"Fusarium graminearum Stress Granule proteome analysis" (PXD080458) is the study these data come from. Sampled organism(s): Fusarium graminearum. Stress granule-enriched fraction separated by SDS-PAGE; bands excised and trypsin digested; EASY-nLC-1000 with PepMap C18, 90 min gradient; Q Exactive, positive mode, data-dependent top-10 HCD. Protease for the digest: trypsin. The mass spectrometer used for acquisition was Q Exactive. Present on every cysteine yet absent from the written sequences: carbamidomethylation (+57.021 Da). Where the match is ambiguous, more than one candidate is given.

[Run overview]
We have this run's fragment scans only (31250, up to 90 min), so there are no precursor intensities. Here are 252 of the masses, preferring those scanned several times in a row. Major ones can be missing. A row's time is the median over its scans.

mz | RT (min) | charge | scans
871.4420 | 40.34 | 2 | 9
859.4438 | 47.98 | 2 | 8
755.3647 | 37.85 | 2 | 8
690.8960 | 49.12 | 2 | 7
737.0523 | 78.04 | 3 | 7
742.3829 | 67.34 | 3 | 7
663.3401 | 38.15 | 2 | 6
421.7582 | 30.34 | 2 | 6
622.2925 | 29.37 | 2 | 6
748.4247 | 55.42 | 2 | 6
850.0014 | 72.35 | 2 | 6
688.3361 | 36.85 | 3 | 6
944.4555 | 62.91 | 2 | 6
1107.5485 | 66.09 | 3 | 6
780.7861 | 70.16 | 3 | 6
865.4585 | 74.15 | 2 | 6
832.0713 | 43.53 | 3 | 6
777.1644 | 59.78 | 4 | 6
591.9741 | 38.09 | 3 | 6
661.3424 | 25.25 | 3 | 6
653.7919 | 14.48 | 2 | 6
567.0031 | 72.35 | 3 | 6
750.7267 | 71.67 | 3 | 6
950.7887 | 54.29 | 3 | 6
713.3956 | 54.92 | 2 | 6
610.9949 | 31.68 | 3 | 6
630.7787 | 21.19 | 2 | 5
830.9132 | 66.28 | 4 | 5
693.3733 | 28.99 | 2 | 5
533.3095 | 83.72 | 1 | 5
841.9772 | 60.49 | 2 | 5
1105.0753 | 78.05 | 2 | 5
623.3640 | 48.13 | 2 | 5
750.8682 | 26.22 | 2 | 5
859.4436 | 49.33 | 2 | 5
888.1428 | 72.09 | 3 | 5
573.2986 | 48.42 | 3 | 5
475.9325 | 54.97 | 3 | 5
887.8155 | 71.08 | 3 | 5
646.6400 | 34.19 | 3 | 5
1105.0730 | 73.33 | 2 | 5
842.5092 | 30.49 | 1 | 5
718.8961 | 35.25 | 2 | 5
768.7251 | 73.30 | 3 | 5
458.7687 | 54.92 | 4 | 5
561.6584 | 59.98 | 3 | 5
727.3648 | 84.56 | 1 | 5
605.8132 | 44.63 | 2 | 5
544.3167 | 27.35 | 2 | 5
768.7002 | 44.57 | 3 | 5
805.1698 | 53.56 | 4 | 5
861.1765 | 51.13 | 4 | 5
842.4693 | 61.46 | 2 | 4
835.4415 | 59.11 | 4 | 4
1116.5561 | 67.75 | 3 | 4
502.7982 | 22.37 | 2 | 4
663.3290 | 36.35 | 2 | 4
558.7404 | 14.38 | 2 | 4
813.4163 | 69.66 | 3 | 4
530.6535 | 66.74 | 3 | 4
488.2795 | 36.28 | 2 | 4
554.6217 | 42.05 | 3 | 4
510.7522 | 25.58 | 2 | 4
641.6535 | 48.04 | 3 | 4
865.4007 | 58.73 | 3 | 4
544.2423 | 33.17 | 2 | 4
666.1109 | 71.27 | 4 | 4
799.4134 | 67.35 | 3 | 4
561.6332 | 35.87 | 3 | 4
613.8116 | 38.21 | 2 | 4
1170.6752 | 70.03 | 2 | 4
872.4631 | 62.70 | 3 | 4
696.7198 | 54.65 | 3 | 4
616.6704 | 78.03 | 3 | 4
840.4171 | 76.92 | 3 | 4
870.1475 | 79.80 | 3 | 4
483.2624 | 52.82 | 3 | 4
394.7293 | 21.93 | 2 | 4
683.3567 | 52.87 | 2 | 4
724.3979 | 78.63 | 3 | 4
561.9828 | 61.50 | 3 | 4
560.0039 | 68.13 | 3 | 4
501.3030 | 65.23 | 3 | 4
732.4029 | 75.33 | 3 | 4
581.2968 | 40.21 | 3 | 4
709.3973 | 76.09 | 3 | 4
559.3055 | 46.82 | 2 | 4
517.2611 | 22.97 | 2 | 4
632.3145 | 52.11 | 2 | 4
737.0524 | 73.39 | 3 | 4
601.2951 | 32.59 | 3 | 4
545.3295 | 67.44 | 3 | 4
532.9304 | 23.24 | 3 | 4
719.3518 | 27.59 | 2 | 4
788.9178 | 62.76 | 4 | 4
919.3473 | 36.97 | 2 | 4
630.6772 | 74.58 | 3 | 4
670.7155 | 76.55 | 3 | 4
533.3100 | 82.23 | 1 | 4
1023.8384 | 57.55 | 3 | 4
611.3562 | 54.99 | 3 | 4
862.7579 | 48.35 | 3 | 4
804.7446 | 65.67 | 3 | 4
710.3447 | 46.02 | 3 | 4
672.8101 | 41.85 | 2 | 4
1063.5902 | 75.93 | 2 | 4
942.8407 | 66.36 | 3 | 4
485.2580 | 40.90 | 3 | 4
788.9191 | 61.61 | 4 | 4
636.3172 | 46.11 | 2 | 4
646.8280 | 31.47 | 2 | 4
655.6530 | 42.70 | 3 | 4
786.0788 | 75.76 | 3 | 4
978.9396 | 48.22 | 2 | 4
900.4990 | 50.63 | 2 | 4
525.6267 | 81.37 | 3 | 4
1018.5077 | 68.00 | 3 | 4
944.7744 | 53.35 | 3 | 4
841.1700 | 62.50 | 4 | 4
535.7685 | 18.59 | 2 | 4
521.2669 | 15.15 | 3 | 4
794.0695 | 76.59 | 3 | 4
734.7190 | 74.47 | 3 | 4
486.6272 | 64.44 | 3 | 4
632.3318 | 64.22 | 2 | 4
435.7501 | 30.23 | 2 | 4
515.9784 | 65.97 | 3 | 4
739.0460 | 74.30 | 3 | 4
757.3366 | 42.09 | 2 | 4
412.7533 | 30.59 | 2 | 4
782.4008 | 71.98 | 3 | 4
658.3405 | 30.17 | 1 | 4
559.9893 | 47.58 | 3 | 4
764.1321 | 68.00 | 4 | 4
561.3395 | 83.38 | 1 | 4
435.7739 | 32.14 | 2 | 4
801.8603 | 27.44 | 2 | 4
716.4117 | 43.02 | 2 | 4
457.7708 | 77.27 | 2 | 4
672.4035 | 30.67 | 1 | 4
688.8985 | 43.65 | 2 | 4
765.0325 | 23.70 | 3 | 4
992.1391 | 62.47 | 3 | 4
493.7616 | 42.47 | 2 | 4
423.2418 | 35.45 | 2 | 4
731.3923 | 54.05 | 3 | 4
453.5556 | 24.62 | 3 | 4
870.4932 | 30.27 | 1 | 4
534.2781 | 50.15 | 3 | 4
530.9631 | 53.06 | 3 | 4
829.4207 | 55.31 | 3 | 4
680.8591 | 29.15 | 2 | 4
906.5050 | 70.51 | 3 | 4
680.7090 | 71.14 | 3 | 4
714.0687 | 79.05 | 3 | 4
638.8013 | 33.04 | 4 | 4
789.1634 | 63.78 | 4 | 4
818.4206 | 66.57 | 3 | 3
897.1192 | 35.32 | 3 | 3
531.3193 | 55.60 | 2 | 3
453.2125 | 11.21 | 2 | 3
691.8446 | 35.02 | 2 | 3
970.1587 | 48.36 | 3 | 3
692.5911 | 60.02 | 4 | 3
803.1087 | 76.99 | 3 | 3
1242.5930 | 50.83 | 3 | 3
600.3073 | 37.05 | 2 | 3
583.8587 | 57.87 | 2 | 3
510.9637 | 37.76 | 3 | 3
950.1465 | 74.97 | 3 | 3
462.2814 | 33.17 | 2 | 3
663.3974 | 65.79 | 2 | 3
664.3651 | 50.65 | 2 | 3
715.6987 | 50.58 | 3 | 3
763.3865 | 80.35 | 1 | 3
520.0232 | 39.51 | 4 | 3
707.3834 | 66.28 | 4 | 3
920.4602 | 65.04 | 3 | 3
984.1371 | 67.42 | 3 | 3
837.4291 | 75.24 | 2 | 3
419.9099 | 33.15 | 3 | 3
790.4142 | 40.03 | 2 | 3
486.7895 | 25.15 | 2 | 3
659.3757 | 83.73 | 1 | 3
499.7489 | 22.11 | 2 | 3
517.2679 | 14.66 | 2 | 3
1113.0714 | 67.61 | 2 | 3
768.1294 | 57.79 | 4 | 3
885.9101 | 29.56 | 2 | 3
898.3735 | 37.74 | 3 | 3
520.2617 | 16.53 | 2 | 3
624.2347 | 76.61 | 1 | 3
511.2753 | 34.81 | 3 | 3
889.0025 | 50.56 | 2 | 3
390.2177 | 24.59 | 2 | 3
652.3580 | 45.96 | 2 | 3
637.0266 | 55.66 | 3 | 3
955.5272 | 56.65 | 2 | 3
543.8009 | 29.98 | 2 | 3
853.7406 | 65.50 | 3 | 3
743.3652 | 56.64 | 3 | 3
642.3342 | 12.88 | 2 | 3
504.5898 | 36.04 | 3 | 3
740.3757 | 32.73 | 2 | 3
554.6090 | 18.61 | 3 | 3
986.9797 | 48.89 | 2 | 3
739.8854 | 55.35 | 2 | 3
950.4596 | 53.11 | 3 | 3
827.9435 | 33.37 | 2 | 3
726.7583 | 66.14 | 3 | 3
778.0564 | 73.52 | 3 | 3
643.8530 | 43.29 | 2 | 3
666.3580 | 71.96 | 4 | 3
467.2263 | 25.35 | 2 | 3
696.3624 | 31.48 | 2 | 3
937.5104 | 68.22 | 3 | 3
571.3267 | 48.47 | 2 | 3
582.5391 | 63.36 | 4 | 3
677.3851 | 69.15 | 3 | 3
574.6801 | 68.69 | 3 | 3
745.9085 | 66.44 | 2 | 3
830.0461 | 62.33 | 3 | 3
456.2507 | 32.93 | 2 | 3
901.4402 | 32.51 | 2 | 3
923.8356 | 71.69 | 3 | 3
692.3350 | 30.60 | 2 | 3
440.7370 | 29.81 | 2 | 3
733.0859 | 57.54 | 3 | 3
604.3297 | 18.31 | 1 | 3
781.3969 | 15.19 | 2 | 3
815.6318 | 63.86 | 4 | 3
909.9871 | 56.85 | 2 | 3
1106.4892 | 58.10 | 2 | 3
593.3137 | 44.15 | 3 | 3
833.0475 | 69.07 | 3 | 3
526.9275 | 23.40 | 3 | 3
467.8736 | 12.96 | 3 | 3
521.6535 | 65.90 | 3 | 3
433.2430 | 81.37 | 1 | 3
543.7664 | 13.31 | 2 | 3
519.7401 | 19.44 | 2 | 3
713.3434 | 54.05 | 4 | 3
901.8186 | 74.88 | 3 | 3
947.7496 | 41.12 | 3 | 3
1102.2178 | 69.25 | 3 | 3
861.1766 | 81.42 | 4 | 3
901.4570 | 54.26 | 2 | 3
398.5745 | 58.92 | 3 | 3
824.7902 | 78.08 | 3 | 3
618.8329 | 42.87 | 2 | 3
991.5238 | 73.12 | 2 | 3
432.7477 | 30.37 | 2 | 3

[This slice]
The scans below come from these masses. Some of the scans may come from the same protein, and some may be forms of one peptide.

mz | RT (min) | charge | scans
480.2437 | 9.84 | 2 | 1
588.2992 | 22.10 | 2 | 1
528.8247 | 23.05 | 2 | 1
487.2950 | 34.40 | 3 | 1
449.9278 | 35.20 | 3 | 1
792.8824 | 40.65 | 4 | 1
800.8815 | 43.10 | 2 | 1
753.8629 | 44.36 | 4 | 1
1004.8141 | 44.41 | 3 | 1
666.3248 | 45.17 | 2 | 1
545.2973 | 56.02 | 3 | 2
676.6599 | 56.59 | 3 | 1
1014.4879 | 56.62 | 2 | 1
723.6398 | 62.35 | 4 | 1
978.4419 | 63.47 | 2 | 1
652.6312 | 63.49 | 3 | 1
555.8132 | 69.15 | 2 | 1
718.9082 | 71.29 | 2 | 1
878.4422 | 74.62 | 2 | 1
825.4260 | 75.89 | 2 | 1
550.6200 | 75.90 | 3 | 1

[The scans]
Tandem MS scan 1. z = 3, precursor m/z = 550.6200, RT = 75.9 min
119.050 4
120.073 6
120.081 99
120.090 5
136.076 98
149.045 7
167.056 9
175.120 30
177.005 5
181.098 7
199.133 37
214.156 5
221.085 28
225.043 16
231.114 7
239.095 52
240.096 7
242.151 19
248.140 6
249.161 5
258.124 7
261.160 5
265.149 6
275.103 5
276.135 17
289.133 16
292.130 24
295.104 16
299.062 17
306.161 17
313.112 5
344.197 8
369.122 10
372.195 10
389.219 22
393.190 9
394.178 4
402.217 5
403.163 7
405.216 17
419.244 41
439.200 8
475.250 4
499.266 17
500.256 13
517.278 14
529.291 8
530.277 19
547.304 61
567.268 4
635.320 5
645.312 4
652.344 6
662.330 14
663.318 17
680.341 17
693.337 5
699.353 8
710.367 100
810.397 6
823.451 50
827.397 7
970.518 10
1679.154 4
First choice: QFIQYFLYQIMR, probability 0.99
Source protein: Mitogen-activated protein kinase HOG1 (HOG1, P0C431, Gibberella zeae)
Peaks accounted for: 120.081: imm F | 136.076: imm Y | 175.120: y1 | 214.156: int(IQ-CO) | 242.151: int(IQ) | 248.140: a2 | 258.124: b2-H2O | 261.160: int(FI) | 276.135: b2 | 289.133: y2-NH3 | 292.130: int(QY) | 306.161: y2 | 372.195: b3-NH3 | 389.219: b3 | 402.217: y3-NH3 | 405.216: int(IQY) | 419.244: y3 | 439.200: int(QYF) | 499.266: b4-H2O | 500.256: b4-NH3 | 517.278: b4 | 529.291: y4-H2O | 530.277: y4-NH3 | 547.304: y4 | 652.344: a5 | 662.330: b5-H2O | 663.318: b5-NH3 | 680.341: b5 | 693.337: y5-NH3 | 710.367: y5 | 823.451: y6 | 970.518: y7

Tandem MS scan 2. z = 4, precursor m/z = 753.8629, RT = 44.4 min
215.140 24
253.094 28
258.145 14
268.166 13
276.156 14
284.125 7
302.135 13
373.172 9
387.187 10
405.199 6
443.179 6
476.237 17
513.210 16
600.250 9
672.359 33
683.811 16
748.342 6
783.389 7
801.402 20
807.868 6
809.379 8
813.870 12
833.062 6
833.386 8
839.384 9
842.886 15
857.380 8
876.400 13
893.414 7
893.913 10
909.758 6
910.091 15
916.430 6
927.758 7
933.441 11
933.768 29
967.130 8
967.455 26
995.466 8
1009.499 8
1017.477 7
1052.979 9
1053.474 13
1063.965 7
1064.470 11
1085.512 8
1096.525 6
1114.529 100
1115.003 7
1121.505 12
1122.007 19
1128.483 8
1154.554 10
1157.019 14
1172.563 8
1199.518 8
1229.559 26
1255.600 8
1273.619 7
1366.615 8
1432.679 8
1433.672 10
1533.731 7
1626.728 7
First choice: ITATEALAHDYLSPYHDPTDEPVAEEK, probability 0.90
Source protein: Mitogen-activated protein kinase HOG1 (HOG1, P0C431, Gibberella zeae)
Peaks accounted for: 215.140: b2 | 253.094: int(HD) | 258.145: y2-H2O | 268.166: b3-H2O | 276.156: y2 | 284.125: int(ATE-H2O) | 302.135: int(ATE) | 373.172: int(ATEA) | 387.187: y3-H2O | 405.199: y3 | 443.179: int(PTDE) | 476.237: y4 | 513.210: int(PYHD) | 672.359: y6 | 683.811: y12++ | 783.389: y7-H2O | 801.402: y7 | 809.379: y21+++ | 813.870: y14++ | 833.062: y22+++ | 857.380: y15++ | 909.758: y24+++ | 910.091: y24+++ isotope | 916.430: y8 | 933.441: y25+++ | 933.768: y25+++ isotope | 995.466: y17++ | 1017.477: y9 | 1052.979: y18++ | 1053.474: y18++ isotope | 1096.525: y10-H2O | 1114.529: y10 | 1121.505: y19++ | 1122.007: y19++ isotope | 1157.019: y20++ | 1229.559: y11 | 1366.615: y12 | 1433.672: b26++ | 1626.728: y14

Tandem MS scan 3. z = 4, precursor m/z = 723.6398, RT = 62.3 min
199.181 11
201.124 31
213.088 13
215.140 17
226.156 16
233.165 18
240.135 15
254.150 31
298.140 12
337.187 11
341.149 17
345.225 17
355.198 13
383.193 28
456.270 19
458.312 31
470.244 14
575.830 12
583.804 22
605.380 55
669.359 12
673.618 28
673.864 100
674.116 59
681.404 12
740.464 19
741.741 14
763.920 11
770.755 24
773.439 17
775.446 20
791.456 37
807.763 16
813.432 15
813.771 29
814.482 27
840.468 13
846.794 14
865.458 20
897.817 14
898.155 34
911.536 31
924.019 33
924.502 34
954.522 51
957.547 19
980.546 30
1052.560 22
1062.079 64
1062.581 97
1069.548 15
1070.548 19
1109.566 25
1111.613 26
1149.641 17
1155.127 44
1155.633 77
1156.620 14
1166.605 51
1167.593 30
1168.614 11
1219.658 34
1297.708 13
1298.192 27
First choice: SIPGVESVYLGRPLEKPDYWFLGIR, probability 0.99
Source protein: ABM domain-containing protein (FUG_LOCUS257829, A0A2H3GE52, Gibberella zeae)
Peaks accounted for: 201.124: b2 | 254.150: int(PGV) | 337.187: b4-H2O | 345.225: y3 | 355.198: b4 | 383.193: int(PGVE) | 458.312: y4 | 583.804: y9++ | 605.380: y5 | 669.359: b13-H2O++ | 673.618: y23++++ | 791.456: y6 | 813.432: y20+++ | 813.771: y20+++ isotope | 865.458: y22+++ | 897.817: y23+++ | 898.155: y23+++ isotope | 954.522: y7 | 980.546: y16++ | 1062.079: y17++ | 1062.581: y17++ isotope | 1069.548: y8 | 1070.548: y8 isotope | 1111.613: y18++ | 1155.127: y19++ | 1155.633: y19++ isotope | 1166.605: y9 | 1219.658: y20++ | 1297.708: y22++

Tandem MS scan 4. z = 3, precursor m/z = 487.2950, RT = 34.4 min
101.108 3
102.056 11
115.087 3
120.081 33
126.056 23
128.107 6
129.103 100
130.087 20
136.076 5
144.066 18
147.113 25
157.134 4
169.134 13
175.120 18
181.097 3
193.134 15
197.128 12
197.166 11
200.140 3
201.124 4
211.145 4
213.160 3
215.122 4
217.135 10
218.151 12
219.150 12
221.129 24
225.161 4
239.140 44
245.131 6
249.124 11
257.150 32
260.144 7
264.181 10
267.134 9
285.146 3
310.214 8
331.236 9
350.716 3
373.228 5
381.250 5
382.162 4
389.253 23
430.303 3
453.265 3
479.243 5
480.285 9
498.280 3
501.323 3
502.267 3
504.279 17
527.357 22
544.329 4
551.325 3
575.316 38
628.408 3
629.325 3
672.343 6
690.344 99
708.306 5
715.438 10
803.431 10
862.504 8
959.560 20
First choice: KIMKPFSTPVLAK, probability 0.99
Source protein: Mitogen-activated protein kinase HOG1 (HOG1, P0C431, Gibberella zeae)
Peaks accounted for: 101.108: a1 | 120.081: imm F | 129.103: y1-H2O | 130.087: y1-NH3 | 147.113: y1 | 200.140: y2-H2O | 201.124: y2-NH3 | 218.151: y2 | 225.161: b2-NH3 | 264.181: y5++ | 310.214: int(PVL) | 331.236: y3 | 373.228: b3 | 381.250: int(PVLA) | 430.303: y4 | 480.285: y9++ | 501.323: b4 | 527.357: y5 | 544.329: y10++ | 628.408: y6 | 715.438: y7 | 862.504: y8 | 959.560: y9

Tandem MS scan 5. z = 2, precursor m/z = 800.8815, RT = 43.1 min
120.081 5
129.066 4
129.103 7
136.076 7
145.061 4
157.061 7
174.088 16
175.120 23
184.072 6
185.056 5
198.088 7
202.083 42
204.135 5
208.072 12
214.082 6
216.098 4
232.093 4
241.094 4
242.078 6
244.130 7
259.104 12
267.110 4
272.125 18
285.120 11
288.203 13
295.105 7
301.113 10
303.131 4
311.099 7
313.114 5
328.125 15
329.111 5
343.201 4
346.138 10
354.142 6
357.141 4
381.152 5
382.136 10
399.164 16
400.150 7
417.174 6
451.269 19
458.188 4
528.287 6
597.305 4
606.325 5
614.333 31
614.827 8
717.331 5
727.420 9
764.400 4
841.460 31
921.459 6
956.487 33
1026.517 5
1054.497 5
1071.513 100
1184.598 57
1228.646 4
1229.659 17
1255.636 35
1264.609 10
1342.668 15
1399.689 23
First choice: NSGSAIDDNIYYLR, probability 0.99
Source protein: ABM domain-containing protein (FUG_LOCUS257829, A0A2H3GE52, Gibberella zeae)
Peaks accounted for: 136.076: imm Y | 145.061: int(SG) | 174.088: a2 | 175.120: y1 | 184.072: b2-H2O | 185.056: b2-NH3 | 198.088: int(GSA-H2O) | 202.083: b2 | 214.082: int(SGS-H2O) | 216.098: int(GSA) | 232.093: int(SGS) | 241.094: b3-H2O | 242.078: b3-NH3 | 259.104: b3 | 288.203: y2 | 303.131: int(SGSA) | 328.125: b4-H2O | 329.111: b4-NH3 | 346.138: b4 | 399.164: b5-H2O | 400.150: b5-NH3 | 417.174: b5 | 451.269: y3 | 458.188: int(IDDN) | 597.305: y4-NH3 | 614.333: y4 | 727.420: y5 | 841.460: y6 | 956.487: y7 | 1054.497: y8-NH3 | 1071.513: y8 | 1184.598: y9 | 1255.636: y10 | 1342.668: y11 | 1399.689: y12

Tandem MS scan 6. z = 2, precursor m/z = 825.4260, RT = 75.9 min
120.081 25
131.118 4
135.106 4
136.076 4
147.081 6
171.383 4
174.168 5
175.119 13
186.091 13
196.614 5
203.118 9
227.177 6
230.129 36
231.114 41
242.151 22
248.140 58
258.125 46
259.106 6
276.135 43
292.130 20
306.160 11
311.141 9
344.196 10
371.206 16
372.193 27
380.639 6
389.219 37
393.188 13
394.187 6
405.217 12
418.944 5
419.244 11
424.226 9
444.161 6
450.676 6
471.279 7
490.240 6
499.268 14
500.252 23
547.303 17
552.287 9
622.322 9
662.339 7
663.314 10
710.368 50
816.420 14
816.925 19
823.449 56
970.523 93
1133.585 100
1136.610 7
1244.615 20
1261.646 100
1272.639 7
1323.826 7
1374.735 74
The same neutral mass as scan 1, at another charge and at about the same time. The peaks in common include scan 1's b3, y1, y2, y3, y4, y5, y6 and y7.
First choice: QFIQYFLYQIMR, probability 0.99
Source protein: Mitogen-activated protein kinase HOG1 (HOG1, P0C431, Gibberella zeae)
Peaks accounted for: 120.081: imm F | 136.076: imm Y | 175.119: y1 | 242.151: int(IQ) | 248.140: a2 | 258.125: b2-H2O | 259.106: b2-NH3 | 276.135: b2 | 292.130: int(QY) | 306.160: y2 | 311.141: int(YF) | 371.206: b3-H2O | 372.193: b3-NH3 | 389.219: b3 | 405.217: int(IQY) | 419.244: y3 | 424.226: int(YFL) | 499.268: b4-H2O | 500.252: b4-NH3 | 547.303: y4 | 552.287: int(FIQY) | 663.314: b5-NH3 | 710.368: y5 | 816.420: prec-H2O++ | 816.925: prec-NH3++ | 823.449: y6 | 970.523: y7 | 1133.585: y8 | 1244.615: y9-NH3 | 1261.646: y9 | 1374.735: y10

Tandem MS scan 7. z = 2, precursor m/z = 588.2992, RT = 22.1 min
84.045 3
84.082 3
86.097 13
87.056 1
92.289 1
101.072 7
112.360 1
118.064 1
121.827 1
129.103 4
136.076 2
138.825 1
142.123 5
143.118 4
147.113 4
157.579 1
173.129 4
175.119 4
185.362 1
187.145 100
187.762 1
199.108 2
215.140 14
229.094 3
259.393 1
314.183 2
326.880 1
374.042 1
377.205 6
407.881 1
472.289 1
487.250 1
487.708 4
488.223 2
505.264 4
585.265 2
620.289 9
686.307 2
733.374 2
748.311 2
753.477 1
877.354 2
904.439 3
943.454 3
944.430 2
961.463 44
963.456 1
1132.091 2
First choice: TIGGNLDQTEK, probability 0.99
Source protein: MIF4G domain-containing protein (FUG_LOCUS465464, A0A4E9EH03, Gibberella zeae)
Peaks accounted for: 84.045: imm E-H2O | 84.082: imm K-NH3 | 86.097: imm L/I | 87.056: imm N | 101.072: imm Q | 129.103: y1-H2O | 147.113: y1 | 187.145: a2 | 215.140: b2 | 229.094: int(GGN) | 377.205: y3 | 487.250: y4-H2O | 505.264: y4 | 620.289: y5 | 733.374: y6 | 904.439: y8 | 943.454: y9-H2O | 944.430: y9-NH3 | 961.463: y9

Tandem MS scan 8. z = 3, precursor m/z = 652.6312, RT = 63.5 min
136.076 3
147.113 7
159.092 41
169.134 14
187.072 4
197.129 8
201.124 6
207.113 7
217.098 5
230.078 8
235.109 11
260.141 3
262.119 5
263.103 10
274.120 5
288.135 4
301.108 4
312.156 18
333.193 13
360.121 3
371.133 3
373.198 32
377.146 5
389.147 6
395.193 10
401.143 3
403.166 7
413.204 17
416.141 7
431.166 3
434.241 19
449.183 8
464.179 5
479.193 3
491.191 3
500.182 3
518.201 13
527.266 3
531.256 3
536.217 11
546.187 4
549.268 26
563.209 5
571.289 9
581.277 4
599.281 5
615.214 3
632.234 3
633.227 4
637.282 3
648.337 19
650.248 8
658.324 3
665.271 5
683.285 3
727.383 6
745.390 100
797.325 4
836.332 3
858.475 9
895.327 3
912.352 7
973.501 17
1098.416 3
First choice: FDWSFNDADLPVDTWK, probability 0.99
Source protein: Mitogen-activated protein kinase HOG1 (HOG1, P0C431, Gibberella zeae)
Peaks accounted for: 147.113: y1 | 159.092: imm W | 169.134: int(PV-CO) | 187.072: int(DA) | 197.129: int(PV) | 230.078: int(ND) | 235.109: a2 | 260.141: int(TW-CO) | 262.119: int(FN) | 263.103: b2 | 274.120: int(WS) | 288.135: int(TW) | 312.156: int(PVD) | 333.193: y2 | 371.133: int(DWS-H2O) | 373.198: y6++ | 377.146: int(FND) | 389.147: int(DWS) | 413.204: int(PVDT) | 416.141: int(NDAD) | 434.241: y3 | 449.183: b3 | 464.179: int(SFND) | 518.201: b4-H2O | 531.256: y4-H2O | 536.217: b4 | 549.268: y4 | 599.281: int(PVDTW) | 648.337: y5 | 665.271: b5-H2O | 683.285: b5 | 727.383: y6-H2O | 745.390: y6 | 797.325: b6 | 858.475: y7 | 895.327: b7-NH3 | 912.352: b7 | 973.501: y8 | 1098.416: b9

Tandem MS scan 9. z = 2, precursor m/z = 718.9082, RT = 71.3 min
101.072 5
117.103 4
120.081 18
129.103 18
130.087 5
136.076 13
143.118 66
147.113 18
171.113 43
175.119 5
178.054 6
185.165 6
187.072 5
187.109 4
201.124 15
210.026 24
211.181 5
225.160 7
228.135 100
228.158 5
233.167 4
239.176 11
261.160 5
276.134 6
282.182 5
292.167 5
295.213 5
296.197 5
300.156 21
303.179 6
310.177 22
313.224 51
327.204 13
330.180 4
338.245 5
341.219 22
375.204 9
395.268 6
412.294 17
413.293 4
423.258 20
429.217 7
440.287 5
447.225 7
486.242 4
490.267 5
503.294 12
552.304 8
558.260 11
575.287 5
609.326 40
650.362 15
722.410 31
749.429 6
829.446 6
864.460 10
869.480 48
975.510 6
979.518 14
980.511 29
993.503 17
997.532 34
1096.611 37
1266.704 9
First choice: GLGLVQFIGELYK, probability 0.99
Source protein: MIF4G domain-containing protein (FUG_LOCUS465464, A0A4E9EH03, Gibberella zeae)
Peaks accounted for: 101.072: imm Q | 120.081: imm F | 129.103: y1-H2O | 130.087: y1-NH3 | 136.076: imm Y | 143.118: a2 | 147.113: y1 | 171.113: b2 | 187.072: int(GE) | 228.135: b3 | 233.167: int(FI-CO) | 261.160: int(FI) | 276.134: int(QF) | 292.167: y2-H2O | 300.156: int(IGE) | 310.177: y2 | 313.224: a4 | 341.219: b4 | 375.204: int(VQF) | 412.294: a5 | 423.258: y3 | 440.287: b5 | 447.225: int(FIGE) | 490.267: y8-H2O++ | 552.304: y4 | 609.326: y5 | 722.410: y6 | 869.480: y7 | 979.518: y8-H2O | 980.511: y8-NH3 | 997.532: y8 | 1096.611: y9 | 1266.704: y11
Looks chimeric with: DLDKPFLM(ox)SVEDVFSIAGR [z=3] - 175.119: y1 | 303.179: y3 | 503.294: y5 | 650.362: y6 | 749.429: y7 | 829.446: b7 | 864.460: y8 | 993.503: y9

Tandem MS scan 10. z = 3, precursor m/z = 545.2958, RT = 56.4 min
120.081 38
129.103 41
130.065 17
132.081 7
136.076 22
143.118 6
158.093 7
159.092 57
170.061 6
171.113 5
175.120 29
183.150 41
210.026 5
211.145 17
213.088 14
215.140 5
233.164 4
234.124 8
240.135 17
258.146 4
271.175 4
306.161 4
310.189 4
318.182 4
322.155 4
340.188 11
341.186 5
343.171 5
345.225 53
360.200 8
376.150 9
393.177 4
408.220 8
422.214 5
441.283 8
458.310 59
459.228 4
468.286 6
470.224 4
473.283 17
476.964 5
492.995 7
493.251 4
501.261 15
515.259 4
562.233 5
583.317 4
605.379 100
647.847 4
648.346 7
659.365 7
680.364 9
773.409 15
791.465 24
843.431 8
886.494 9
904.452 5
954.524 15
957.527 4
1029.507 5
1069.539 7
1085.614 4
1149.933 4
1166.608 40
Compared with scan 3, the neutral mass is about 1257.66 Da lighter. Recurring here: that scan's y3, y4, y5, y6, y7 and y9.
First choice: PLEKPDYWFLGIR, probability 0.99
Source protein: ABM domain-containing protein (FUG_LOCUS257829, A0A2H3GE52, Gibberella zeae)
Peaks accounted for: 120.081: imm F | 136.076: imm Y | 143.118: int(LG-CO) | 158.093: y1-NH3 | 159.092: imm W | 171.113: int(LG) | 175.120: y1 | 183.150: a2 | 211.145: b2 | 213.088: int(PD) | 240.135: int(EK-H2O) | 258.146: int(EK) | 271.175: y2-NH3 | 318.182: int(FLG) | 340.188: b3 | 341.186: int(KPD) | 345.225: y3 | 376.150: int(PDY) | 422.214: b7++ | 441.283: y4-NH3 | 458.310: y4 | 468.286: b4 | 470.224: int(EKPD) | 515.259: b8++ | 562.233: int(PDYW) | 605.379: y5 | 647.847: y10++ | 680.364: b6 | 791.465: y6 | 843.431: b7 | 954.524: y7 | 1029.507: b8 | 1166.608: y9

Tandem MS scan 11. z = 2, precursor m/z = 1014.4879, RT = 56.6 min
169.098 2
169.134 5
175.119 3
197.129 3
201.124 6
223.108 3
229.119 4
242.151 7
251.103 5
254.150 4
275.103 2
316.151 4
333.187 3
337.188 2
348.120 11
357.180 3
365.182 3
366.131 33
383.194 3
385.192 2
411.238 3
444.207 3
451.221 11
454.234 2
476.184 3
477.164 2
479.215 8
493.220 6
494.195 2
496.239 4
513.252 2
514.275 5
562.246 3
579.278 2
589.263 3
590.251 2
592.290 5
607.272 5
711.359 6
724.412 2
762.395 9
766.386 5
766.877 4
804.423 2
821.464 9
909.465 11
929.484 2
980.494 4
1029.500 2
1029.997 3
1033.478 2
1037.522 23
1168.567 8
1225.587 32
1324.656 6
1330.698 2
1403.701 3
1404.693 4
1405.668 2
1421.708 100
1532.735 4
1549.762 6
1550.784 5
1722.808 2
First choice: YSDLQPVGMGAFGLVCSAR, probability 0.99
Source protein: Mitogen-activated protein kinase HOG1 (HOG1, P0C431, Gibberella zeae)
Peaks accounted for: 169.134: int(PV-CO) | 175.119: y1 | 197.129: int(PV) | 201.124: int(DL-CO) | 223.108: a2 | 229.119: int(DL) | 242.151: int(LQ) | 251.103: b2 | 254.150: int(PVG) | 316.151: int(SDL) | 333.187: y3 | 348.120: b3-H2O | 357.180: int(DLQ) | 366.131: b3 | 385.192: int(PVGM) | 444.207: int(SDLQ) | 451.221: a4 | 454.234: int(DLQP) | 479.215: b4 | 493.220: y4 | 513.252: int(PVGMGA) | 579.278: a5 | 589.263: b5-H2O | 590.251: b5-NH3 | 592.290: y5 | 607.272: b5 | 711.359: y14++ | 762.395: y7 | 766.386: y15-H2O++ | 766.877: y15-NH3++ | 909.465: y8 | 980.494: y9 | 1037.522: y10 | 1168.567: y11 | 1225.587: y12 | 1324.656: y13 | 1403.701: y14-H2O | 1404.693: y14-NH3 | 1421.708: y14 | 1532.735: y15-NH3 | 1549.762: y15

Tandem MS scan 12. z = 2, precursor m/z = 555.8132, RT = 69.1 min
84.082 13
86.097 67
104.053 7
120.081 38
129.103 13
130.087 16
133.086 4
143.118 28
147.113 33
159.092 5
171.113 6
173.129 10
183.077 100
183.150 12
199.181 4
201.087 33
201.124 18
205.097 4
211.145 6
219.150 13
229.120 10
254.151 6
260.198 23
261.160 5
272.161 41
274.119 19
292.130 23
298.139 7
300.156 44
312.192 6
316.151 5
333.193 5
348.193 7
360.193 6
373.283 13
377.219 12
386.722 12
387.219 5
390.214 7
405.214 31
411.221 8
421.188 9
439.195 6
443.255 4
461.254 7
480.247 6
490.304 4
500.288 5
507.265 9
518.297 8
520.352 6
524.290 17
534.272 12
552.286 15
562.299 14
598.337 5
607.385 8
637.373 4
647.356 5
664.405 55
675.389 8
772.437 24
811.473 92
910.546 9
First choice: (ac)-SAVFGSFLIK, probability 0.99
Source protein: ABM domain-containing protein (FUG_LOCUS257829, A0A2H3GE52, Gibberella zeae)
Peaks accounted for: 84.082: imm K-NH3 | 86.097: imm L/I | 120.081: imm F | 129.103: y1-H2O | 130.087: y1-NH3 | 143.118: int(AV-CO) | 147.113: y1 | 171.113: int(AV) | 183.077: b2-H2O | 201.087: b2 | 205.097: int(FG) | 260.198: y2 | 261.160: int(FL) | 272.161: a3 | 274.119: int(FGS-H2O) | 292.130: int(FGS) | 300.156: b3 | 348.193: int(SFL) | 373.283: y3 | 405.214: int(GSFL) | 520.352: y4 | 607.385: y5 | 664.405: y6 | 811.473: y7 | 910.546: y8

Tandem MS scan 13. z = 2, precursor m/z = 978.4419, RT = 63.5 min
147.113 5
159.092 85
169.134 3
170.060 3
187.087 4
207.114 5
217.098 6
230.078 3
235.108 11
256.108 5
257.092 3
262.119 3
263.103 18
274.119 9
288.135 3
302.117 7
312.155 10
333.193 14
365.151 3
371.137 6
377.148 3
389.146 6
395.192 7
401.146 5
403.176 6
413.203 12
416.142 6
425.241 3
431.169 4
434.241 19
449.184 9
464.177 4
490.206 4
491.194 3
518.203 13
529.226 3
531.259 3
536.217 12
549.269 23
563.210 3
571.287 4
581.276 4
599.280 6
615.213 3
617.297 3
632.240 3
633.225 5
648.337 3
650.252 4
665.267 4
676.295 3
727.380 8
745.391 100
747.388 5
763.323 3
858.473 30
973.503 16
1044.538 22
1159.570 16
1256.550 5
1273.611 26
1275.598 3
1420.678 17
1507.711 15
Same neutral mass as scan 8, at another charge and at about the same time. Shared peaks include that scan's y1, y2, y3, y4, y5, y6, y7 and y8.
First choice: FDWSFNDADLPVDTWK, probability 0.99
Source protein: Mitogen-activated protein kinase HOG1 (HOG1, P0C431, Gibberella zeae)
Peaks accounted for: 147.113: y1 | 159.092: imm W | 230.078: int(ND) | 235.108: a2 | 256.108: int(WS-H2O) | 262.119: int(FN) | 263.103: b2 | 274.119: int(WS) | 288.135: int(TW) | 302.117: int(DW) | 312.155: int(PVD) | 333.193: y2 | 371.137: int(DWS-H2O) | 377.148: int(FND) | 389.146: int(DWS) | 413.203: int(PVDT) | 416.142: int(NDAD) | 425.241: int(DLPV) | 431.169: b3-H2O | 434.241: y3 | 449.184: b3 | 464.177: int(SFND) | 518.203: b4-H2O | 531.259: y4-H2O | 536.217: b4 | 549.269: y4 | 571.287: y10-H2O++ | 599.280: int(PVDTW) | 648.337: y5 | 665.267: b5-H2O | 727.380: y6-H2O | 745.391: y6 | 858.473: y7 | 973.503: y8 | 1044.538: y9 | 1159.570: y10 | 1273.611: y11 | 1420.678: y12 | 1507.711: y13

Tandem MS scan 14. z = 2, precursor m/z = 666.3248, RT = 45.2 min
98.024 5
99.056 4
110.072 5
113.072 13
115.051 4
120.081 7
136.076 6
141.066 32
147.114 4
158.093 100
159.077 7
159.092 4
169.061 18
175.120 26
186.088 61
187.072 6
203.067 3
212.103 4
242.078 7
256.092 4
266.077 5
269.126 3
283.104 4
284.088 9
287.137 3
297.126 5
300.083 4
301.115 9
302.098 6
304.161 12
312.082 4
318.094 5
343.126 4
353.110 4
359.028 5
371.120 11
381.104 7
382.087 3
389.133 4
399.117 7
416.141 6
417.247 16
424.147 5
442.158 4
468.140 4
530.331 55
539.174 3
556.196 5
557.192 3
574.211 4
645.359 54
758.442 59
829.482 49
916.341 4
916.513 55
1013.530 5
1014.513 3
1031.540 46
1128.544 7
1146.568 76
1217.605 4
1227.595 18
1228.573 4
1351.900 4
First choice: NADDSAIDLLER, probability 0.99
Source protein: Mitogen-activated protein kinase HOG1 (HOG1, P0C431, Gibberella zeae)
Peaks accounted for: 141.066: int(SA-H2O) | 158.093: a2 | 159.077: int(SA) | 169.061: b2-NH3 | 175.120: y1 | 186.088: b2 | 187.072: int(AD) | 203.067: int(DS) | 283.104: b3-H2O | 284.088: b3-NH3 | 287.137: y2-NH3 | 300.083: int(DDS-H2O) | 301.115: b3 | 302.098: int(ADD) | 304.161: y2 | 318.094: int(DDS) | 389.133: int(ADDS) | 399.117: b4-NH3 | 416.141: b4 | 417.247: y3 | 530.331: y4 | 556.196: b6-H2O | 574.211: b6 | 645.359: y5 | 758.442: y6 | 829.482: y7 | 916.513: y8 | 1013.530: y9-H2O | 1014.513: y9-NH3 | 1031.540: y9 | 1146.568: y10 | 1217.605: y11

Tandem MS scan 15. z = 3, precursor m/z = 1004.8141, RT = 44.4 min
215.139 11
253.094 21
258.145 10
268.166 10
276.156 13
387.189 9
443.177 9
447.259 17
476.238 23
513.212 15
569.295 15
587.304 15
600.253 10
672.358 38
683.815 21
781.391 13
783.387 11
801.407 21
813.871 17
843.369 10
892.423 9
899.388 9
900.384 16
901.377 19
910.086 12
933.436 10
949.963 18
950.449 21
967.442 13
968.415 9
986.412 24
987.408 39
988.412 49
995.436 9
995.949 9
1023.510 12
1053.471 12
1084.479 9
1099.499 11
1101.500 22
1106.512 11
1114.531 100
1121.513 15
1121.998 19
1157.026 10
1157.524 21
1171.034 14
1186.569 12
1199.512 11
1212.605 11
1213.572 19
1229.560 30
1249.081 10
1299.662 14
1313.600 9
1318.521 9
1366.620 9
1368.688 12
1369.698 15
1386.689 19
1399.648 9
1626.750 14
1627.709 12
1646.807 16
The same neutral mass as scan 2, in a different charge state and at about the same time. The peaks in common include that scan's y11, y12, y12++, y14, y14++, y19++, y20++ and y25+++.
First choice: ITATEALAHDYLSPYHDPTDEPVAEEK, probability 0.90
Source protein: Mitogen-activated protein kinase HOG1 (HOG1, P0C431, Gibberella zeae)
Peaks accounted for: 215.139: b2 | 253.094: int(HD) | 258.145: y2-H2O | 268.166: b3-H2O | 276.156: y2 | 387.189: y3-H2O | 443.177: int(PTDE) | 476.238: y4 | 513.212: int(PYHD) | 569.295: b6-H2O | 587.304: b6 | 672.358: y6 | 683.815: y12++ | 783.387: y7-H2O | 801.407: y7 | 813.871: y14++ | 892.423: b16++ | 899.388: y8-NH3 | 933.436: y25+++ | 949.963: b17++ | 1023.510: b10 | 1106.512: b20++ | 1114.531: y10 | 1121.513: y19++ | 1157.026: y20++ | 1157.524: y20++ isotope | 1171.034: b21++ | 1186.569: b11 | 1213.572: y21++ | 1229.560: y11 | 1249.081: y22++ | 1299.662: b12 | 1313.600: y23++ | 1366.620: y12 | 1368.688: b13-H2O | 1369.698: b13-H2O isotope | 1386.689: b13 | 1399.648: y25++ | 1626.750: y14 | 1646.807: b15

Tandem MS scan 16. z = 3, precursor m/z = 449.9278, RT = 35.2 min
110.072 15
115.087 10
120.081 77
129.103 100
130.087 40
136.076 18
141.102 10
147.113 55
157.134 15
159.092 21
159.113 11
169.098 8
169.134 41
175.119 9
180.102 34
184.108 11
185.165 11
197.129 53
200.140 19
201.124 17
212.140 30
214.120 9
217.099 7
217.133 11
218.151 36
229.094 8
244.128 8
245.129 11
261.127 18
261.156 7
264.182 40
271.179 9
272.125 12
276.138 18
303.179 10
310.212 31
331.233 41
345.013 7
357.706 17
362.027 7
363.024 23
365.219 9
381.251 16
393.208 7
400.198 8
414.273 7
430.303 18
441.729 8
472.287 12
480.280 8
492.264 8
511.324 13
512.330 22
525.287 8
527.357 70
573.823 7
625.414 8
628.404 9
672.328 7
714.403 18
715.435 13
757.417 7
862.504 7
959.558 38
Relative to scan 4, the neutral mass is about 112.10 Da lighter. Shared peaks include that scan's y4, y5, y5++, y6, y7, y8, y9 and y9++. Moved by the same mass: that scan's b3 to 261.127 (b2 here).
First choice: IM(ox)KPFSTPVLAK, probability 0.99
Source protein: Mitogen-activated protein kinase HOG1 (HOG1, P0C431, Gibberella zeae)
Peaks accounted for: 120.081: imm F | 129.103: y1-H2O | 130.087: y1-NH3 | 147.113: y1 | 197.129: b2-CH4SO | 200.140: y2-H2O | 201.124: y2-NH3 | 218.151: y2 | 261.127: b2 | 264.182: y5++ | 310.212: int(PVL) | 331.233: y3 | 381.251: int(PVLA) | 430.303: y4 | 480.280: y9++ | 527.357: y5 | 628.404: y6 | 715.435: y7 | 862.504: y8 | 959.558: y9

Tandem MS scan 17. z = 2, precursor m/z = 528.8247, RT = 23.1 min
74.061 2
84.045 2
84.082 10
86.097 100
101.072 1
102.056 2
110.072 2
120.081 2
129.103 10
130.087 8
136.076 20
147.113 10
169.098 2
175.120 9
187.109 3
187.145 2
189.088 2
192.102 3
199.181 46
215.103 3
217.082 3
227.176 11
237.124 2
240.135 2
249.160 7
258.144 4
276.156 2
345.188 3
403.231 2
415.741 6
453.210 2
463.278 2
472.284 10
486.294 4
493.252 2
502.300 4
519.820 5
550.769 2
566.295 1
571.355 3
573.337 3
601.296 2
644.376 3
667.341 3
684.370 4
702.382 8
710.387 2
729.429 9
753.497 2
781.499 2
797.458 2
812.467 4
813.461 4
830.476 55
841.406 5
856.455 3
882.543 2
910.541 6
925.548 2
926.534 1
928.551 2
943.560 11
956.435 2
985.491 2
First choice: LLTSRPLEK, probability 0.99
Source protein: Mitogen-activated protein kinase HOG1 (HOG1, P0C431, Gibberella zeae)
Peaks accounted for: 74.061: imm T | 84.045: imm E-H2O | 84.082: imm K-NH3 | 86.097: imm L/I | 102.056: imm E | 129.103: y1-H2O | 130.087: y1-NH3 | 147.113: y1 | 189.088: int(TS) | 199.181: a2 | 227.176: b2 | 258.144: y2-H2O | 276.156: y2 | 345.188: int(TSR) | 415.741: y7++ | 463.278: y8-H2O++ | 472.284: y8++ | 486.294: y4 | 519.820: prec-H2O++ | 571.355: b5 | 729.429: y6 | 753.497: a7 | 781.499: b7 | 812.467: y7-H2O | 830.476: y7 | 882.543: a8 | 910.541: b8 | 925.548: y8-H2O | 926.534: y8-NH3 | 943.560: y8

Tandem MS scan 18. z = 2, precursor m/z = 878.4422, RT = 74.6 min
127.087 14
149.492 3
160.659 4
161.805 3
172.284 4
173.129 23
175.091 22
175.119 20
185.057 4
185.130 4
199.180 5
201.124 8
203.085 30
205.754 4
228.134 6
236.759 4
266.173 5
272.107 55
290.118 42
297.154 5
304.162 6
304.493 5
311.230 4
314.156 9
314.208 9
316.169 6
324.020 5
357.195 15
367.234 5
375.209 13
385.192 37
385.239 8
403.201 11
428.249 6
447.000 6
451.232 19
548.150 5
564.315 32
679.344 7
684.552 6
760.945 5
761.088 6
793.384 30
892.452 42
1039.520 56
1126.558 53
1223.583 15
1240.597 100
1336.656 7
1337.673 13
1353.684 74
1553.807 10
First choice: AMSILNSFVNDIFER, probability 0.99
Source protein: Histone H2B (HTB1, Q4HTT2, Gibberella zeae)
Peaks accounted for: 173.129: int(SI-CO) | 175.091: a2 | 175.119: y1 | 201.124: int(SI) | 203.085: b2 | 228.134: int(LN) | 272.107: b3-H2O | 290.118: b3 | 304.162: y2 | 314.208: int(SIL) | 375.209: a4 | 385.192: b4-H2O | 403.201: b4 | 428.249: int(SILN) | 451.232: y3 | 564.315: y4 | 679.344: y5 | 793.384: y6 | 892.452: y7 | 1039.520: y8 | 1126.558: y9 | 1223.583: y10-NH3 | 1240.597: y10 | 1336.656: y11-NH3 | 1353.684: y11 | 1553.807: y13

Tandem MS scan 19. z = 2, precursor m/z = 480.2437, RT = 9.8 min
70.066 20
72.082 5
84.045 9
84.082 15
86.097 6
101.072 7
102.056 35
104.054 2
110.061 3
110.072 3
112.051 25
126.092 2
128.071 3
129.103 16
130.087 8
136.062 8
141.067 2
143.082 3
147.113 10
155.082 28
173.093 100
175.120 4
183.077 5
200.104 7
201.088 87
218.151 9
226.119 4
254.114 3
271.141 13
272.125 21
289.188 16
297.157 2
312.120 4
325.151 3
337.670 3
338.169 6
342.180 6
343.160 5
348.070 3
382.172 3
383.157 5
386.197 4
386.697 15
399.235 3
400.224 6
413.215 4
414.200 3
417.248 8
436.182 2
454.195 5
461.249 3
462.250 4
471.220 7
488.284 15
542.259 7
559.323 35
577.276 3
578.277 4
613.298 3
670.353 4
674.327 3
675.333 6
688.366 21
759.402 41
First choice: AEAEAAQAAK, probability 0.99
Source protein: MIF4G domain-containing protein (FUG_LOCUS465464, A0A4E9EH03, Gibberella zeae)
Peaks accounted for: 84.045: imm E-H2O | 84.082: imm K-NH3 | 101.072: imm Q | 102.056: imm E | 129.103: y1-H2O | 130.087: y1-NH3 | 143.082: int(AA) | 147.113: y1 | 173.093: a2 | 183.077: b2-H2O | 200.104: int(AQ) | 201.088: b2 | 218.151: y2 | 254.114: b3-H2O | 271.141: int(AAQ) | 272.125: b3 | 289.188: y3 | 342.180: int(AAQA) | 343.160: int(AEAA) | 383.157: b4-H2O | 399.235: y4-H2O | 400.224: y4-NH3 | 417.248: y4 | 454.195: b5-H2O | 488.284: y5 | 559.323: y6 | 670.353: y7-H2O | 688.366: y7 | 759.402: y8

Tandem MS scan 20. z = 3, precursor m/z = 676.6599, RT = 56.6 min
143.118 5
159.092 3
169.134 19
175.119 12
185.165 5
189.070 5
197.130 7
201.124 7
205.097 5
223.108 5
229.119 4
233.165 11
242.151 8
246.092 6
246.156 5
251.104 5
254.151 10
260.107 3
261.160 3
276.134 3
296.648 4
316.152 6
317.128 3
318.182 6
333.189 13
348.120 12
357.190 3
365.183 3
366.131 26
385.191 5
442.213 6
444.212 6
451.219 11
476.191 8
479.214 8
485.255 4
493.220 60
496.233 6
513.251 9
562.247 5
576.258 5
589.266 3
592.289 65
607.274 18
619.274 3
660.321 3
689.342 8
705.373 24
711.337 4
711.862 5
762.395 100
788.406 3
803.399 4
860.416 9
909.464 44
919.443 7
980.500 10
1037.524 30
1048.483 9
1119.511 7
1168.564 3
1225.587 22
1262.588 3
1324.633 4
The same neutral mass as scan 11, at another charge and at about the same time. Shared peaks include that scan's y4, y5, y7, y8, y9, y10, y11 and y12.
First choice: YSDLQPVGMGAFGLVCSAR, probability 0.99
Source protein: Mitogen-activated protein kinase HOG1 (HOG1, P0C431, Gibberella zeae)
Peaks accounted for: 169.134: int(PV-CO) | 175.119: y1 | 189.070: int(GM) | 197.130: int(PV) | 201.124: int(DL-CO) | 205.097: int(FG) | 223.108: a2 | 229.119: int(DL) | 242.151: int(LQ) | 246.092: int(GMG) | 246.156: y2 | 251.104: b2 | 254.151: int(PVG) | 260.107: int(VC) | 276.134: int(GAF) | 296.648: y5++ | 316.152: int(SDL) | 317.128: int(GMGA) | 318.182: int(FGL) | 333.189: y3 | 348.120: b3-H2O | 366.131: b3 | 385.191: int(PVGM) | 442.213: int(PVGMG) | 444.212: int(SDLQ) | 451.219: a4 | 476.191: y4-NH3 | 479.214: b4 | 493.220: y4 | 513.251: int(PVGMGA) | 589.266: b5-H2O | 592.289: y5 | 607.274: b5 | 705.373: y6 | 762.395: y7 | 803.399: b7 | 860.416: b8 | 909.464: y8 | 980.500: y9 | 1037.524: y10 | 1048.483: b10 | 1119.511: b11 | 1168.564: y11 | 1225.587: y12

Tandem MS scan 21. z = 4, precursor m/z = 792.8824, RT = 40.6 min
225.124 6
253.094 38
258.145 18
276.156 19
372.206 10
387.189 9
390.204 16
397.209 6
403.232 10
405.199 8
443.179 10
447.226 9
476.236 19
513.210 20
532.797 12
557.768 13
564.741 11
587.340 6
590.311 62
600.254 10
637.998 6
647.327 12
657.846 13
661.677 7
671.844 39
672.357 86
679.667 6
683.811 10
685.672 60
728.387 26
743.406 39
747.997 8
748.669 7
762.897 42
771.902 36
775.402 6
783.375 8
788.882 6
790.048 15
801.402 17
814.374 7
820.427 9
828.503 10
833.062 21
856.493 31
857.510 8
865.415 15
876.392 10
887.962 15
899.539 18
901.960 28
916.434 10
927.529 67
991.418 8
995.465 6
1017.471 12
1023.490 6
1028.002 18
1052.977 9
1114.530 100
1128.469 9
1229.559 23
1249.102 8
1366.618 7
Relative to scan 2, the neutral mass is about 156.08 Da heavier. Recurring here: scan 2's y8, y9, y10, y11, y12, y12++, y17++ and y18++.
First choice: RITATEALAHDYLSPYHDPTDEPVAEEK, probability 0.99
Source protein: Mitogen-activated protein kinase HOG1 (HOG1, P0C431, Gibberella zeae)
Peaks accounted for: 253.094: int(HD) | 258.145: y2-H2O | 276.156: y2 | 372.206: b7++ | 387.189: y3-H2O | 397.209: int(EPVA) | 405.199: y3 | 443.179: int(PTDE) | 476.236: y4 | 513.210: int(PYHD) | 532.797: b10++ | 557.768: y10++ | 590.311: b11++ | 647.327: b17+++ | 671.844: b12++ | 683.811: y12++ | 685.672: b18+++ | 728.387: b13++ | 743.406: b7 | 762.897: b14-H2O++ | 771.902: b14++ | 790.048: b21+++ | 801.402: y7 | 820.427: b15++ | 833.062: b22+++ | 856.493: b8 | 865.415: b23+++ | 899.539: a9 | 901.960: b16++ | 916.434: y8 | 927.529: b9 | 995.465: y17++ | 1017.471: y9 | 1028.002: b18++ | 1052.977: y18++ | 1114.530: y10 | 1229.559: y11 | 1366.618: y12

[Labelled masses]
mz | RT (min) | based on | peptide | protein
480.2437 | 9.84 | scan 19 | AEAEAAQAAK | MIF4G domain-containing protein (A0A4E9EH03)
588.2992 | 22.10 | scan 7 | TIGGNLDQTEK | MIF4G domain-containing protein (A0A4E9EH03)
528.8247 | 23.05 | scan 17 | LLTSRPLEK | HOG1
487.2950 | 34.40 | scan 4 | KIMKPFSTPVLAK | HOG1
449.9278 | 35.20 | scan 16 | IM(ox)KPFSTPVLAK | HOG1
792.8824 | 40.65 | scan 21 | RITATEALAHDYLSPYHDPTDEPVAEEK | HOG1
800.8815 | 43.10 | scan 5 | NSGSAIDDNIYYLR | ABM domain-containing protein (A0A2H3GE52)
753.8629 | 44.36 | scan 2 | ITATEALAHDYLSPYHDPTDEPVAEEK | HOG1
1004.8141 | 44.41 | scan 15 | ITATEALAHDYLSPYHDPTDEPVAEEK | HOG1
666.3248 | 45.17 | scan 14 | NADDSAIDLLER | HOG1
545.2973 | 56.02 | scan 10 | PLEKPDYWFLGIR | ABM domain-containing protein (A0A2H3GE52)
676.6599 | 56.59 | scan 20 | YSDLQPVGMGAFGLVCSAR | HOG1
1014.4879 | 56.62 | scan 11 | YSDLQPVGMGAFGLVCSAR | HOG1
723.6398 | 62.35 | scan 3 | SIPGVESVYLGRPLEKPDYWFLGIR | ABM domain-containing protein (A0A2H3GE52)
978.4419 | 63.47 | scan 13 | FDWSFNDADLPVDTWK | HOG1
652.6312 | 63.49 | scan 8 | FDWSFNDADLPVDTWK | HOG1
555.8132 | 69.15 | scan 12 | (ac)-SAVFGSFLIK | ABM domain-containing protein (A0A2H3GE52)
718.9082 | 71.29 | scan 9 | GLGLVQFIGELYK | MIF4G domain-containing protein (A0A4E9EH03)
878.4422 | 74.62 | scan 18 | AMSILNSFVNDIFER | HTB1
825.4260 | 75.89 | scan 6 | QFIQYFLYQIMR | HOG1
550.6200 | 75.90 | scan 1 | QFIQYFLYQIMR | HOG1

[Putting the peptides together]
- Scans 1, 2, 4, 6, 8, 11, 13, 14, 15, 16, 17, 20 and 21: 9 peptides of Mitogen-activated protein kinase HOG1 (HOG1, P0C431, Gibberella zeae). These scans cover residues 20-38, 50-62, 107-127, 267-278 and 287-330 of its 357 residues.
- Scans 3, 5, 10 and 12: 4 peptides of ABM domain-containing protein (FUG_LOCUS257829, A0A2H3GE52, Gibberella zeae). These scans cover residues 2-11, 36-60 and 185-198 of its 214 residues.
- Scans 7, 9 and 19: 3 peptides of MIF4G domain-containing protein (FUG_LOCUS465464, A0A4E9EH03, Gibberella zeae). These scans cover residues 1261-1273, 1310-1320 and 1377-1386 of its 1534 residues.